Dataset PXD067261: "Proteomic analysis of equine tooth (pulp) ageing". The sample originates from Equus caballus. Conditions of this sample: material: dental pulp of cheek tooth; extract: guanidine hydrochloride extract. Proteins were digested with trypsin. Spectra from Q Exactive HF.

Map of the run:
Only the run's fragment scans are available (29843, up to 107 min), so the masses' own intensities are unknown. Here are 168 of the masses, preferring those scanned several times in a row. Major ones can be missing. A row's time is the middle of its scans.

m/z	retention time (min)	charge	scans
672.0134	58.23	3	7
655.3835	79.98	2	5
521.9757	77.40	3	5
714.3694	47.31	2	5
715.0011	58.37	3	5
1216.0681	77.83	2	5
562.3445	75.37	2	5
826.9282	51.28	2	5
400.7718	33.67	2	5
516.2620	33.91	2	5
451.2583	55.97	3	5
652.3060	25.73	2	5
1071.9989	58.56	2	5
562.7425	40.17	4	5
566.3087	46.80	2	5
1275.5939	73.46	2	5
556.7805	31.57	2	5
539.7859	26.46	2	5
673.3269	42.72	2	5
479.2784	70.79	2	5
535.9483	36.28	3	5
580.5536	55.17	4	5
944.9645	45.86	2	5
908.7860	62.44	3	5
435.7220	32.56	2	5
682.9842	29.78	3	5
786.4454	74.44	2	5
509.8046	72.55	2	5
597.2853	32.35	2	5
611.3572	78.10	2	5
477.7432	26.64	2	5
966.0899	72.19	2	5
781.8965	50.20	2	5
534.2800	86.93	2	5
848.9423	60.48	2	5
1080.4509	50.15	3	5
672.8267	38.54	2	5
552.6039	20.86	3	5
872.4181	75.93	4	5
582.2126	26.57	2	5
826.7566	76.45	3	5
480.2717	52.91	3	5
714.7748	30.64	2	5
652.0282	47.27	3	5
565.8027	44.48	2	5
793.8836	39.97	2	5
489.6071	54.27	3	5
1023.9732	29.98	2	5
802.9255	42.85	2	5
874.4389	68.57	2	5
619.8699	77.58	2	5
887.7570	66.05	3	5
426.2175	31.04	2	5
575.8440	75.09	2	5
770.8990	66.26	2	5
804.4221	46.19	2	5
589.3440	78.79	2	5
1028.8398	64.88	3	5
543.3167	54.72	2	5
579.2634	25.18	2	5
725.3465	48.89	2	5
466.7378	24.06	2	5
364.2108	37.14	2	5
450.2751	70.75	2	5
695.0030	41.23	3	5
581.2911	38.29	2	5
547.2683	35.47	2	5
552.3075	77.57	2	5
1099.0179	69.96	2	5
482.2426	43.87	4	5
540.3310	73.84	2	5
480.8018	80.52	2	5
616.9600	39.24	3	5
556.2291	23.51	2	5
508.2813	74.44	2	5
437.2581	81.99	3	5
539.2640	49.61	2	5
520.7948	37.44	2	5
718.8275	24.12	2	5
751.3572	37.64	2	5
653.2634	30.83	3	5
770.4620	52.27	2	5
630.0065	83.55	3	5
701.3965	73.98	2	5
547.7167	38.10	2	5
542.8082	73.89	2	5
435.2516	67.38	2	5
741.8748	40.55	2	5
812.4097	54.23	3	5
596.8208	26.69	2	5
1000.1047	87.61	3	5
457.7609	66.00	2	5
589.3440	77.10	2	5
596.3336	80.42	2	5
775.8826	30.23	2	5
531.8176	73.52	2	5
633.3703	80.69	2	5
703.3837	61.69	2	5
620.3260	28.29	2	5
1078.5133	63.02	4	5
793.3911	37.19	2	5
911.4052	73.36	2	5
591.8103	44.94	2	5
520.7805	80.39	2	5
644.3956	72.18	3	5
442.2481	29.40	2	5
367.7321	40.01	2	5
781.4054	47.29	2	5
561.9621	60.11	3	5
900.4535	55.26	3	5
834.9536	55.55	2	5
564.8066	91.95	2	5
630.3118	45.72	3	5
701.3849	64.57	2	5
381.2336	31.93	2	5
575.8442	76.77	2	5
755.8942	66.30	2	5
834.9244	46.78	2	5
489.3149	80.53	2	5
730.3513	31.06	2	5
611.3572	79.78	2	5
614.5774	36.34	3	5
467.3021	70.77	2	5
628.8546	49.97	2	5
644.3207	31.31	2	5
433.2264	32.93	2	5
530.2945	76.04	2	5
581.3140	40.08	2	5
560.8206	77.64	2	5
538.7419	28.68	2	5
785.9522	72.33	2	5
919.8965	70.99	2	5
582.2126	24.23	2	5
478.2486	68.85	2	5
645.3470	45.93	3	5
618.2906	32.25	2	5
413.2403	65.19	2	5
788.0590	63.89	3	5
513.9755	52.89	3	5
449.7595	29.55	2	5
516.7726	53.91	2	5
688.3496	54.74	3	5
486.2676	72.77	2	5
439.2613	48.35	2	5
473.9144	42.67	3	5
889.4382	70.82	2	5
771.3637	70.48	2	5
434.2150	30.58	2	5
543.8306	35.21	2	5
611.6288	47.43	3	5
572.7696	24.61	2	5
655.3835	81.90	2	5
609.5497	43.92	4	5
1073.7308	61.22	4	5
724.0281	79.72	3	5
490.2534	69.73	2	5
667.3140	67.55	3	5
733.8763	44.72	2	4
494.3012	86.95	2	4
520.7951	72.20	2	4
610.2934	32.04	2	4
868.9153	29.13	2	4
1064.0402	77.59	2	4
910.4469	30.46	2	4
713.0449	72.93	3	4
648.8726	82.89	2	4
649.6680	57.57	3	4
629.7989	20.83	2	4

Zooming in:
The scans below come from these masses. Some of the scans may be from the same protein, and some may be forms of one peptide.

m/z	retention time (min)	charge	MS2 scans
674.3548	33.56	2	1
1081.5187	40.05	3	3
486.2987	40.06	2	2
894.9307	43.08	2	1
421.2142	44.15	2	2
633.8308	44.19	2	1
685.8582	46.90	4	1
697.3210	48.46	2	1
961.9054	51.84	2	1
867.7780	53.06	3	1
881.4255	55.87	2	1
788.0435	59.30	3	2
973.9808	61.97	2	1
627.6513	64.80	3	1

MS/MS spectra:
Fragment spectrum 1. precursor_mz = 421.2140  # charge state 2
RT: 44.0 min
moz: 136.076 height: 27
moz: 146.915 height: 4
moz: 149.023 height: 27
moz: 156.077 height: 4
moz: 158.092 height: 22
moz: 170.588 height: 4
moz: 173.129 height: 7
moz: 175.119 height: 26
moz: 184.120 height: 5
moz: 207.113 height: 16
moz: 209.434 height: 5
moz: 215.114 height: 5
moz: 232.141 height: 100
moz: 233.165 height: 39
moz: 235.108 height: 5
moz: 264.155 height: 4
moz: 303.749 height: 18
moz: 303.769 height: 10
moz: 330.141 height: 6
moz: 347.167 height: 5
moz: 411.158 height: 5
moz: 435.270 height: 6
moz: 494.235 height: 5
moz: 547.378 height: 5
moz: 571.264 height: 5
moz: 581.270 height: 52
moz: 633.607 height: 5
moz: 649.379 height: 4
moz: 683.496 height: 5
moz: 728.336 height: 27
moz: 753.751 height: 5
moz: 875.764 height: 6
Possible sequences:
1. IFSFDGR (0.99)
From: Collagen alpha-1(XVIII) chain (COL18A1, F6XNR9)
Assigned peaks: 158.092 y1-NH3 | 175.119 y1 | 207.113 int. FS-CO | 215.114 y2-NH3 | 232.141 y2 | 233.165 a2 | 235.108 int. FS | 330.141 y3-NH3 | 347.167 y3 | 494.235 y4 | 581.270 y5 | 728.336 y6

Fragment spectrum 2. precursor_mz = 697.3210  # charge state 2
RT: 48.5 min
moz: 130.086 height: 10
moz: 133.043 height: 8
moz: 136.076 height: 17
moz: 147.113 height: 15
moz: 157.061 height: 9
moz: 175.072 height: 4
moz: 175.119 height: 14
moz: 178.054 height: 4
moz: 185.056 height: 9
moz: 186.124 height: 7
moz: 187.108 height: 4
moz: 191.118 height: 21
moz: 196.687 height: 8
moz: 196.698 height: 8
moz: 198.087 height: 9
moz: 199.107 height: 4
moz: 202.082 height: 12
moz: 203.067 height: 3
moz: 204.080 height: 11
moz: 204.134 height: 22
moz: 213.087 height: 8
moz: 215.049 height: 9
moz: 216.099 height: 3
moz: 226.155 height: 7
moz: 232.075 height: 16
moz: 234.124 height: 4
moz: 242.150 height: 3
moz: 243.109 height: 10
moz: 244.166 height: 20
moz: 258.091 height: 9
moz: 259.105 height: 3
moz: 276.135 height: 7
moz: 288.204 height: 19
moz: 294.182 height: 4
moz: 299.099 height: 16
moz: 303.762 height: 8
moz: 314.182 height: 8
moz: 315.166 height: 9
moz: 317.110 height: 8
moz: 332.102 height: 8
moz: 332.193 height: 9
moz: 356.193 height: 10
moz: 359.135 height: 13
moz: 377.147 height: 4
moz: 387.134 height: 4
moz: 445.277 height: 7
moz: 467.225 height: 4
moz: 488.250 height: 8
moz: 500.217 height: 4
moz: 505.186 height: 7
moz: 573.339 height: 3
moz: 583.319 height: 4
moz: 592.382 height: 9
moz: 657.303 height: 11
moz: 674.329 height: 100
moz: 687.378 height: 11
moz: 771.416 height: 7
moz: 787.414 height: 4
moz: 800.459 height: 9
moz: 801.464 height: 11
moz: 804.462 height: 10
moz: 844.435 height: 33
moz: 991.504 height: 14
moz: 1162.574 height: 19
Possible sequences:
1. AC(cam)GNFGIPC(cam)ELR (0.99)
From: Bifunctional phosphoribosylaminoimidazole carboxylase/phosphoribosylaminoimidazole succinocarboxamide synthetase (PAICS, A0A9L0S927)
Assigned peaks: 133.043 C(cam) immonium | 175.119 y1 | 204.080 a2 | 232.075 b2 | 288.204 y2 | 332.102 int. C(cam)GN | 387.134 int. PC(cam)E | 500.217 int. IPC(cam)E | 657.303 y5-NH3 | 674.329 y5 | 787.414 y6 | 844.435 y7 | 991.504 y8 | 1162.574 y10

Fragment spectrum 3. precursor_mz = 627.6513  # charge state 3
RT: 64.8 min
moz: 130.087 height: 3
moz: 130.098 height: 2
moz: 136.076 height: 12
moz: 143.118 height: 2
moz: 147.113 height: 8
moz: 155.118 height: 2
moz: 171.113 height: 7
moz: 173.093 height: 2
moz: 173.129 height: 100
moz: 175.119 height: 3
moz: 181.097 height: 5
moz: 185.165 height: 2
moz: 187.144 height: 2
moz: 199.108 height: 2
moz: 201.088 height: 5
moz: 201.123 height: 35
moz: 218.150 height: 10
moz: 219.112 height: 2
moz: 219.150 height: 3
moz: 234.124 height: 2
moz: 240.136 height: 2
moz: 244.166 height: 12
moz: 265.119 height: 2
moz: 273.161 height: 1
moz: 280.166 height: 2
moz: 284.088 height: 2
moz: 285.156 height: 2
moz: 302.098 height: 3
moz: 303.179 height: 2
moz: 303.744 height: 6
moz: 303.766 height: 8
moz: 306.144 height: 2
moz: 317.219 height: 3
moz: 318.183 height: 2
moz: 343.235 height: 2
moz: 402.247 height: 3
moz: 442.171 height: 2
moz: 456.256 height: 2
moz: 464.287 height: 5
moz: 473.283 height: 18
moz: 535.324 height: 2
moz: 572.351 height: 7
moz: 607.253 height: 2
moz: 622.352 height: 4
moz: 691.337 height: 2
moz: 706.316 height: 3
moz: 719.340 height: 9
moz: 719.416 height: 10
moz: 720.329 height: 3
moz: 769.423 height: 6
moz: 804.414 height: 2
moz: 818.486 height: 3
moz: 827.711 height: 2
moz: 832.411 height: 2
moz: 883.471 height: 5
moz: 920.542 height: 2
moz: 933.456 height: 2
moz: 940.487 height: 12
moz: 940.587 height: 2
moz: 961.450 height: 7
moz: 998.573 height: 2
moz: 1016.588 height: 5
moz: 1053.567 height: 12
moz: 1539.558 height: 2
Possible sequences:
1. AEYEGDSIPTVFVAVAGR (0.99)
From: Bifunctional phosphoribosylaminoimidazole carboxylase/phosphoribosylaminoimidazole succinocarboxamide synthetase (PAICS, A0A9L0S927)
Assigned peaks: 136.076 Y immonium | 173.093 a2 | 175.119 y1 | 201.088 b2 | 303.179 y3 | 402.247 y4 | 456.256 y5-NH3 | 473.283 y5 | 572.351 y6 | 719.416 y7 | 818.486 y8 | 832.411 y16-NH3^2+ | 998.573 y10-H2O | 1016.588 y10
Probably co-isolated: TVLGNFSAFVAK, 2+, precursor 627.35. Ions: 147.113 y1 | 201.123 b2 | 218.150 y2 | 317.219 y3 | 464.287 y4 | 535.324 y5 | 622.352 y6 | 769.423 y7 | 883.471 y8 | 940.487 y9 | 1053.567 y10

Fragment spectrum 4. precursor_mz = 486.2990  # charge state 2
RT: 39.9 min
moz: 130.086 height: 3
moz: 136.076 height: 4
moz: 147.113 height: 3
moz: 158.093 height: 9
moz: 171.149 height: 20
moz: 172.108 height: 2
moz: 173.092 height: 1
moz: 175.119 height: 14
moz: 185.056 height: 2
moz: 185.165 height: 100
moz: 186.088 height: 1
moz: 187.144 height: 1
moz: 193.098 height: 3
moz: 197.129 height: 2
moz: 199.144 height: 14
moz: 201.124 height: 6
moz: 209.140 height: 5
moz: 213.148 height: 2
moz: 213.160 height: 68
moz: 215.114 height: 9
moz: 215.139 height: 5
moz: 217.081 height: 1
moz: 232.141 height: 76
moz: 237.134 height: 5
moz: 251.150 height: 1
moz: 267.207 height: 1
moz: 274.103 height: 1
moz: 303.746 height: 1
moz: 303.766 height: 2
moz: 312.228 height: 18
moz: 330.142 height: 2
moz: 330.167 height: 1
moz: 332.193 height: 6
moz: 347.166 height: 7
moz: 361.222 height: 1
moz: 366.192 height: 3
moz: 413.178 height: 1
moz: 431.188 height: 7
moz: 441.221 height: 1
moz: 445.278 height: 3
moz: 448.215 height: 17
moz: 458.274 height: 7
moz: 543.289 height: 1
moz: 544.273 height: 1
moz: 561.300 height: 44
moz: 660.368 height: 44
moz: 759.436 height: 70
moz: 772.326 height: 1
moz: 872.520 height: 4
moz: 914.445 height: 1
Possible sequences:
1. VIVVITDGR (0.99)
From: Collagen alpha-1(XIV) chain (COL14A1, A0A9L0RD15)
Assigned peaks: 158.093 y1-NH3 | 171.149 int. VV-CO | 175.119 y1 | 185.165 a2 | 187.144 int. IT-CO | 197.129 int. IT-H2O | 199.144 int. VV | 213.160 b2 | 215.114 y2-NH3 | 215.139 int. IT | 217.081 int. TD | 232.141 y2 | 274.103 int. TDG | 312.228 b3 | 330.142 y3-NH3 | 330.167 int. ITD | 347.166 y3 | 431.188 y4-NH3 | 448.215 y4 | 543.289 y5-H2O | 544.273 y5-NH3 | 561.300 y5 | 660.368 y6 | 759.436 y7 | 872.520 y8

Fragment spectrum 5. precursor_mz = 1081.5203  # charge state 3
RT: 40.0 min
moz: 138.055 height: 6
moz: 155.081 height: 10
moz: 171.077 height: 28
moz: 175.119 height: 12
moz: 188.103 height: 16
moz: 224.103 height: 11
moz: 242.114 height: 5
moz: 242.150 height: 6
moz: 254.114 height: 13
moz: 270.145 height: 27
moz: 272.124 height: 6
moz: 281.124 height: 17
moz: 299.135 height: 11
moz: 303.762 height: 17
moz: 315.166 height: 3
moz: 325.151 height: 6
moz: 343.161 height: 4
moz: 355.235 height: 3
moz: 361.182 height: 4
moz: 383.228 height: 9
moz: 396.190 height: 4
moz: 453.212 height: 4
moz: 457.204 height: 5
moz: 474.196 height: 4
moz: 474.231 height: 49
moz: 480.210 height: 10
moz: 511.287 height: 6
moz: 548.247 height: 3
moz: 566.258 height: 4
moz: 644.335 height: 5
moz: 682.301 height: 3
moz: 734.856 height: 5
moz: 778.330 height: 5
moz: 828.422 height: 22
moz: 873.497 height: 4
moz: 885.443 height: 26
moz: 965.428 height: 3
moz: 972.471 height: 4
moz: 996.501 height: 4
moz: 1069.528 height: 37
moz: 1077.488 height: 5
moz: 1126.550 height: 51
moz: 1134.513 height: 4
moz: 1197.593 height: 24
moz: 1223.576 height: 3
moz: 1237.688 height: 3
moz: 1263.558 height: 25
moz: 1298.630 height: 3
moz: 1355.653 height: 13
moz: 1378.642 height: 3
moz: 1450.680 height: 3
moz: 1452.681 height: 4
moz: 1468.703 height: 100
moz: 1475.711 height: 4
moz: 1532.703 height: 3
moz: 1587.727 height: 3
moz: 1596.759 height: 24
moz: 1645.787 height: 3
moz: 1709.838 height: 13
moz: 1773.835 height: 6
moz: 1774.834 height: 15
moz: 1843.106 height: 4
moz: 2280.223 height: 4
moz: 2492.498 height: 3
Possible sequences: no reliable match

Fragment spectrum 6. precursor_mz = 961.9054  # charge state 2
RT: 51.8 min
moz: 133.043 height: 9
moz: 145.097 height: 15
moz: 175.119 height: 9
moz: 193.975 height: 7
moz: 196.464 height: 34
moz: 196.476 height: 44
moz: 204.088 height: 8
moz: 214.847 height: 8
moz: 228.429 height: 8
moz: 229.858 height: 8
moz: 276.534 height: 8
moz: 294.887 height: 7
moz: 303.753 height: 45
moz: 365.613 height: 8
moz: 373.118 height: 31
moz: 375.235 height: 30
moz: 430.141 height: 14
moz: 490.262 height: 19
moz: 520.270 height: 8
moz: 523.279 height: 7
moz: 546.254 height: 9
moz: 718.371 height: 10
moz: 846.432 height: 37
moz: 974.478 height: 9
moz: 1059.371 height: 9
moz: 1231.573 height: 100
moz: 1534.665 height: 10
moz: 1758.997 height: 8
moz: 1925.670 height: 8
Possible sequences:
1. FDGPC(cam)DPC(cam)QGALDDLSR (0.90)
From: Agrin (AGRN, A0A3Q2I311)
Assigned peaks: 133.043 C(cam) immonium | 175.119 y1 | 373.118 int. PC(cam)D | 375.235 y3 | 430.141 int. DGPC(cam) | 490.262 y4 | 718.371 y6 | 846.432 y8 | 1059.371 b9-H2O | 1231.573 y11

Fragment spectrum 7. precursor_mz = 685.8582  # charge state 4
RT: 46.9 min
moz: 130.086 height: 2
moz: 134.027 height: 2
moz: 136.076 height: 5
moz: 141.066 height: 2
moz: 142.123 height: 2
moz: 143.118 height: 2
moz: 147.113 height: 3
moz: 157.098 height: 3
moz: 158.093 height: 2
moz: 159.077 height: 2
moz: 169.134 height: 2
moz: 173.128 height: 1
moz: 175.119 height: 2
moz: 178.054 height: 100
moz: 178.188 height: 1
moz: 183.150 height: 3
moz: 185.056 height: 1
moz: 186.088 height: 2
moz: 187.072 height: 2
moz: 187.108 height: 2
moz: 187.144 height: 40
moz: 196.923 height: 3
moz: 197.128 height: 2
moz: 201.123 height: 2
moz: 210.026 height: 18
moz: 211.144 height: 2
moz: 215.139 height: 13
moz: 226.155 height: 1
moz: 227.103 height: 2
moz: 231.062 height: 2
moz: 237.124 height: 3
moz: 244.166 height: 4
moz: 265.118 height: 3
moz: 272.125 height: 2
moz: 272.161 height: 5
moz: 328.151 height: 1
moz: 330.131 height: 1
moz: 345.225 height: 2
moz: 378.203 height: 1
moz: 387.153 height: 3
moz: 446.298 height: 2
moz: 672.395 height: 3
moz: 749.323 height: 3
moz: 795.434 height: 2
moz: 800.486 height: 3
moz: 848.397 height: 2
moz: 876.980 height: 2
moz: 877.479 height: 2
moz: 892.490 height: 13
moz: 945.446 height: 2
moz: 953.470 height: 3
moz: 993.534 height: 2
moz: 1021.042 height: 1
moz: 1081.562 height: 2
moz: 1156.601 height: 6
Possible sequences:
1. TLGVDDVTGEPLVQREDDKPETVVK selected as M+1 (0.90)
From: GTP:AMP phosphotransferase AK3, mitochondrial (AK3, A0A5F5PGT1)
Assigned peaks: 130.086 y1-NH3 | 147.113 y1 | 173.128 y3^2+ | 187.144 a2 | 197.128 b2-H2O | 215.139 b2 | 244.166 a3 | 272.125 int. GVD | 272.161 b3 | 328.151 int. PET | 330.131 int. VDD | 387.153 int. GVDD | 446.298 y4 | 672.395 y6 | 800.486 y7 | 876.980 y15^2+ | 877.479 y15^2+ isotope

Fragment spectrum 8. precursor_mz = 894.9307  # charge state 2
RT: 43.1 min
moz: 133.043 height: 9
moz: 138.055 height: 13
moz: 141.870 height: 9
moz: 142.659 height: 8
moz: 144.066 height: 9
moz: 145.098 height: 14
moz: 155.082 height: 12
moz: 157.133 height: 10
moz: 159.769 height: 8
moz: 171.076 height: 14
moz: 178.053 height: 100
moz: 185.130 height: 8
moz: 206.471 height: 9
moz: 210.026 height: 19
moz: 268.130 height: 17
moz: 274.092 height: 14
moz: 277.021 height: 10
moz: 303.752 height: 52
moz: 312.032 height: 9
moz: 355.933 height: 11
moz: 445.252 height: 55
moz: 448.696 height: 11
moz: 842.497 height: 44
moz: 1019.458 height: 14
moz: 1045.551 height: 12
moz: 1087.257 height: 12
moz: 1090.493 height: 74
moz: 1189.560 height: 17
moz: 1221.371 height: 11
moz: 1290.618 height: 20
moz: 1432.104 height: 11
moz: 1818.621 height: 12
Possible sequences:
1. LAGEGATVAAC(cam)DLDGAAAR (0.90)
From: (3R)-3-hydroxyacyl-CoA dehydrogenase (HSD17B8, F6ZN64)
Assigned peaks: 133.043 C(cam) immonium | 157.133 a2 | 185.130 b2 | 445.252 y5 | 1019.458 y10 | 1090.493 y11 | 1189.560 y12 | 1290.618 y13

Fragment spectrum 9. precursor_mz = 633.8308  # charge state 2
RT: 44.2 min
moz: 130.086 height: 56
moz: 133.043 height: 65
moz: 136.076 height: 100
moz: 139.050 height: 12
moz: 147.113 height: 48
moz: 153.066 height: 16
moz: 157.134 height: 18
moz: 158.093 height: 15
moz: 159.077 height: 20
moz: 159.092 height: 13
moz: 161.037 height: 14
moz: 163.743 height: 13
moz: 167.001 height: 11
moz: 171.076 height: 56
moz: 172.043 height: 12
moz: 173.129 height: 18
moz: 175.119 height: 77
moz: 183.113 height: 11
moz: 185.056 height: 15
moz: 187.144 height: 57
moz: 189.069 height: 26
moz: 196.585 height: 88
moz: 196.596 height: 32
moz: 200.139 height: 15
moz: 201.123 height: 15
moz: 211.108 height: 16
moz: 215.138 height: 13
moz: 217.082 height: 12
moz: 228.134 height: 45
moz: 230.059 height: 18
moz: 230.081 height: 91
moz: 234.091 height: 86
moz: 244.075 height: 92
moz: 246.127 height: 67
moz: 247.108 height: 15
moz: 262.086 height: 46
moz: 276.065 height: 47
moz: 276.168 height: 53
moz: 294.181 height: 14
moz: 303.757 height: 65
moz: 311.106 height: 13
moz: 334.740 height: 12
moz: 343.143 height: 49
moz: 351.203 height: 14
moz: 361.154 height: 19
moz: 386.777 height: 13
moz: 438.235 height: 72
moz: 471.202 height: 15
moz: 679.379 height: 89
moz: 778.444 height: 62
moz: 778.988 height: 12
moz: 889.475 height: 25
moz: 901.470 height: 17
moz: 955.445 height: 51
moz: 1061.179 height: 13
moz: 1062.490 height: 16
Possible sequences:
1. C(cam)TVQVGAISGFK (0.99)
From: von Willebrand factor (VWF, A0A9L0R734)
Assigned peaks: 130.086 y1-NH3 | 133.043 a1 | 147.113 y1 | 228.134 int. VGA | 234.091 a2 | 244.075 b2-H2O | 262.086 b2 | 294.181 y2 | 343.143 b3-H2O | 351.203 y3 | 361.154 b3 | 438.235 y4 | 471.202 b4-H2O | 679.379 y7 | 778.444 y8 | 889.475 y9-NH3

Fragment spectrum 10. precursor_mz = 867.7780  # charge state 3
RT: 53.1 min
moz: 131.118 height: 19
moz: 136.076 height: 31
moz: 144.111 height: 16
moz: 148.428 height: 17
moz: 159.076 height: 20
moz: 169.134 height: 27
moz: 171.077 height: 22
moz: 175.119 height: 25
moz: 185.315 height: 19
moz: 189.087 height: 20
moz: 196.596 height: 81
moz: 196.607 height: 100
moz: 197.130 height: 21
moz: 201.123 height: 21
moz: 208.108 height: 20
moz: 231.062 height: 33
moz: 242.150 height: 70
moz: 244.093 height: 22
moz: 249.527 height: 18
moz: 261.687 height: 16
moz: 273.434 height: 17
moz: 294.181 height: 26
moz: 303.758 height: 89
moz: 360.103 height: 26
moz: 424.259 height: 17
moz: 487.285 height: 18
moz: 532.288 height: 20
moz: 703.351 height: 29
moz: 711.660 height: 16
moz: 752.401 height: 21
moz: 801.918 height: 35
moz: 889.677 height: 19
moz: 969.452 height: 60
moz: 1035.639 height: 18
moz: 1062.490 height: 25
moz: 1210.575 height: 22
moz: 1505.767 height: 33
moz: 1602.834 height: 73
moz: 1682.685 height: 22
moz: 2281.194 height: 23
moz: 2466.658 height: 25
Possible sequences:
1. GTDNEVAALQPPVVQLHEGNPYPR (0.90)
From: Collagen alpha-1(XVIII) chain (COL18A1, F6XNR9)
Assigned peaks: 136.076 Y immonium | 159.076 b2 | 175.119 y1 | 242.150 int. VAA | 294.181 int. PPV | 532.288 y4 | 703.351 y6 | 801.918 y14^2+ | 969.452 y8 | 1210.575 y10 | 1505.767 y13 | 1602.834 y14

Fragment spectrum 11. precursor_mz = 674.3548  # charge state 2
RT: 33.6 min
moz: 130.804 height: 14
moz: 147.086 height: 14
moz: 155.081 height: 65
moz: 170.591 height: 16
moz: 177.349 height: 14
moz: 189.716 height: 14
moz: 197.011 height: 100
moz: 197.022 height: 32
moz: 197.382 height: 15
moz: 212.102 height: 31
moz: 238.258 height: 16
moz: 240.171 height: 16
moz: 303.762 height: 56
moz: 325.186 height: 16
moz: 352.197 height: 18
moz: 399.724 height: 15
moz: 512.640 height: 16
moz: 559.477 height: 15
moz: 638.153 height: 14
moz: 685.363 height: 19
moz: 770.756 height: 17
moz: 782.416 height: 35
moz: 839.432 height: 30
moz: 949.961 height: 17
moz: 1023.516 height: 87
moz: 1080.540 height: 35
Possible sequences:
1. GPLGP(ox)AGPP(ox)GGP(ox)GLR (0.40)
2. another sequence or form (0.60)
From: Collagen alpha-1(XIV) chain (COL14A1, A0A9L0RD15), if the peptide is right
Assigned peaks: 155.081 b2 | 240.171 a3 | 325.186 b4 | 685.363 y7 | 782.416 y8 | 839.432 y9 | 1023.516 y11 | 1080.540 y12

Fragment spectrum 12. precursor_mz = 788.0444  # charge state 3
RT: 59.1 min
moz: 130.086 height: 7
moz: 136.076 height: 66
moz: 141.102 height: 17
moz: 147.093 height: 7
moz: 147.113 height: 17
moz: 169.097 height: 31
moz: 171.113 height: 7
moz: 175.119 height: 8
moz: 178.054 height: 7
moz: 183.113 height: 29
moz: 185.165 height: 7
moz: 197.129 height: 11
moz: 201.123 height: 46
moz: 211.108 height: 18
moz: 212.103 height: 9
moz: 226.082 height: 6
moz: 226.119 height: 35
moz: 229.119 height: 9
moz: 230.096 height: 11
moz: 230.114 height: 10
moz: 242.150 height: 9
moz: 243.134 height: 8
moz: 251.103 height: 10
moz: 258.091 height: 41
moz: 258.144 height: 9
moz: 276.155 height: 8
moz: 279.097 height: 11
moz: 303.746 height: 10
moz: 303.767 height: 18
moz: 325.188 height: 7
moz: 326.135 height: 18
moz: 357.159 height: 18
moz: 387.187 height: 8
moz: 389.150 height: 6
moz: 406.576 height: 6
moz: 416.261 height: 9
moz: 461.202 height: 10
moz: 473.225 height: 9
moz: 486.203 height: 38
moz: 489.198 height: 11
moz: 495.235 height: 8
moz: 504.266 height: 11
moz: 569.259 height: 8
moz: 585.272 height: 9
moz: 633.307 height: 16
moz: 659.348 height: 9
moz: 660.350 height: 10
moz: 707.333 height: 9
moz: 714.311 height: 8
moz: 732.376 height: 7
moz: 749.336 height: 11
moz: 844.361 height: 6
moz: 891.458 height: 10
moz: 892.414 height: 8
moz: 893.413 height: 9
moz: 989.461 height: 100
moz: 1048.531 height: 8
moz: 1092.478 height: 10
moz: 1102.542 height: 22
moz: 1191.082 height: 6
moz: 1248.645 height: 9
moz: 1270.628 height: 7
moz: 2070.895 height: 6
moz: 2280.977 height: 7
Possible sequences:
1. EVDYLETQNPALPC(cam)VEVEEK (0.99)
From: Olfactomedin like 3 (OLFML3, A0A5F5PWX1)
Assigned peaks: 130.086 y1-NH3 | 136.076 Y immonium | 141.102 int. PA-CO | 147.113 y1 | 169.097 int. PA | 201.123 a2 | 211.108 b2-H2O | 212.103 int. NP | 229.119 b2 | 230.096 int. PC(cam)-CO | 230.114 int. TQ | 243.134 int. LE | 251.103 int. DY-CO | 258.091 int. PC(cam) | 258.144 y2-H2O | 276.155 y2 | 279.097 int. DY | 326.135 b3-H2O | 357.159 int. PC(cam)V | 387.187 y3-H2O | 389.150 int. C(cam)VE | 486.203 int. PC(cam)VE | 489.198 b4-H2O | 495.235 y8^2+ | 504.266 y4 | 585.272 int. PC(cam)VEV | 633.307 y5 | 714.311 int. PC(cam)VEVE | 732.376 y6 | 749.336 b6 | 892.414 y7 | 893.413 y7 isotope | 989.461 y8 | 1092.478 b9 | 1102.542 y9 | 1270.628 y11

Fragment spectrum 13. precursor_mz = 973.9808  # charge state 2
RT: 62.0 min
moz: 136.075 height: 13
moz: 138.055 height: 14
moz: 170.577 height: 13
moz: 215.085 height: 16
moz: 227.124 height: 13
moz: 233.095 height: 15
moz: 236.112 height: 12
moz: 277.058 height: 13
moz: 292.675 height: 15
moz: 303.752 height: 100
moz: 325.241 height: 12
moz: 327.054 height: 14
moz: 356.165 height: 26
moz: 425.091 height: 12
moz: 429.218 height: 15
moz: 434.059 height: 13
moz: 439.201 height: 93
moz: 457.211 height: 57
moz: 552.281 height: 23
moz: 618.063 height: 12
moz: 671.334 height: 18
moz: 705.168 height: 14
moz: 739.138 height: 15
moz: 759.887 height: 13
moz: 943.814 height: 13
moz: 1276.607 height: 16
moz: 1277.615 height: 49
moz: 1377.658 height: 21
Possible sequences:
1. (pyro)-QLMTLTSELSQARDENK (0.90)
From: Ezrin (EZR, F7BPT4)
Assigned peaks: 356.165 b3 | 429.218 a4 | 439.201 b4-H2O | 457.211 b4 | 552.281 b5-H2O | 671.334 b6 | 1276.607 y11 | 1377.658 y12

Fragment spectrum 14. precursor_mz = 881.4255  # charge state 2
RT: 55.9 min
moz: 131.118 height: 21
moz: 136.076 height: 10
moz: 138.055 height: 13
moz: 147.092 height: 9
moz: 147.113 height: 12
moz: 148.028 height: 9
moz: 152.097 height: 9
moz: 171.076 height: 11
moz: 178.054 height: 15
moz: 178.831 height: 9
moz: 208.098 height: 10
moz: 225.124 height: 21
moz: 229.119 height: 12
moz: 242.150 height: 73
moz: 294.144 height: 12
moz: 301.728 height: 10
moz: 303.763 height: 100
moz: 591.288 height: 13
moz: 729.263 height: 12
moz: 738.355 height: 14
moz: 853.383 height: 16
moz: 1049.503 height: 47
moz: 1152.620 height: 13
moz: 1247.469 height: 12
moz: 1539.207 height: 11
Possible sequences:
1. LQVEENPVDFGNSWK (0.90)
From: von Willebrand factor (VWF, A0A9L0R734)
Assigned peaks: 147.113 y1 | 225.124 b2-NH3 | 242.150 b2 | 591.288 y5 | 738.355 y6 | 853.383 y7 | 1049.503 y9

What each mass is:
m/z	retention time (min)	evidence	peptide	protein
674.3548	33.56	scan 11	GPLGP(ox)AGPP(ox)GGP(ox)GLR (only a guess)	COL14A1, if the peptide is right
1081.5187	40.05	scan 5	no label	-
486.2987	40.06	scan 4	VIVVITDGR	COL14A1
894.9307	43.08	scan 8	LAGEGATVAAC(cam)DLDGAAAR	HSD17B8
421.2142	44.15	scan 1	IFSFDGR	COL18A1
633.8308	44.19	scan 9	C(cam)TVQVGAISGFK	VWF
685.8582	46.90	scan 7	TLGVDDVTGEPLVQREDDKPETVVK selected as M+1	AK3
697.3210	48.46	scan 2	AC(cam)GNFGIPC(cam)ELR	PAICS
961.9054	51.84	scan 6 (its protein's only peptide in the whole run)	FDGPC(cam)DPC(cam)QGALDDLSR	AGRN (rests on one peptide)
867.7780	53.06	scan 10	GTDNEVAALQPPVVQLHEGNPYPR	COL18A1
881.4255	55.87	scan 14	LQVEENPVDFGNSWK	VWF
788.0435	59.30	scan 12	EVDYLETQNPALPC(cam)VEVEEK	OLFML3
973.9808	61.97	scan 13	(pyro)-QLMTLTSELSQARDENK	EZR
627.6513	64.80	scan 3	AEYEGDSIPTVFVAVAGR	PAICS

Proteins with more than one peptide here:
- Scans 1 and 10: 2 peptides of Collagen alpha-1(XVIII) chain (COL18A1, F6XNR9). These scans cover residues 1495-1518 and 1669-1675 of its 1753 residues.
- Scans 2 and 3: 2 peptides of Bifunctional phosphoribosylaminoimidazole carboxylase/phosphoribosylaminoimidazole succinocarboxamide synthetase (PAICS, A0A9L0S927). These scans cover residues 448-459 and 475-492 of its 586 residues.
- Scans 9 and 14: 2 peptides of von Willebrand factor (VWF, A0A9L0R734). These scans cover residues 1127-1141 and 2720-2731 of its 2928 residues.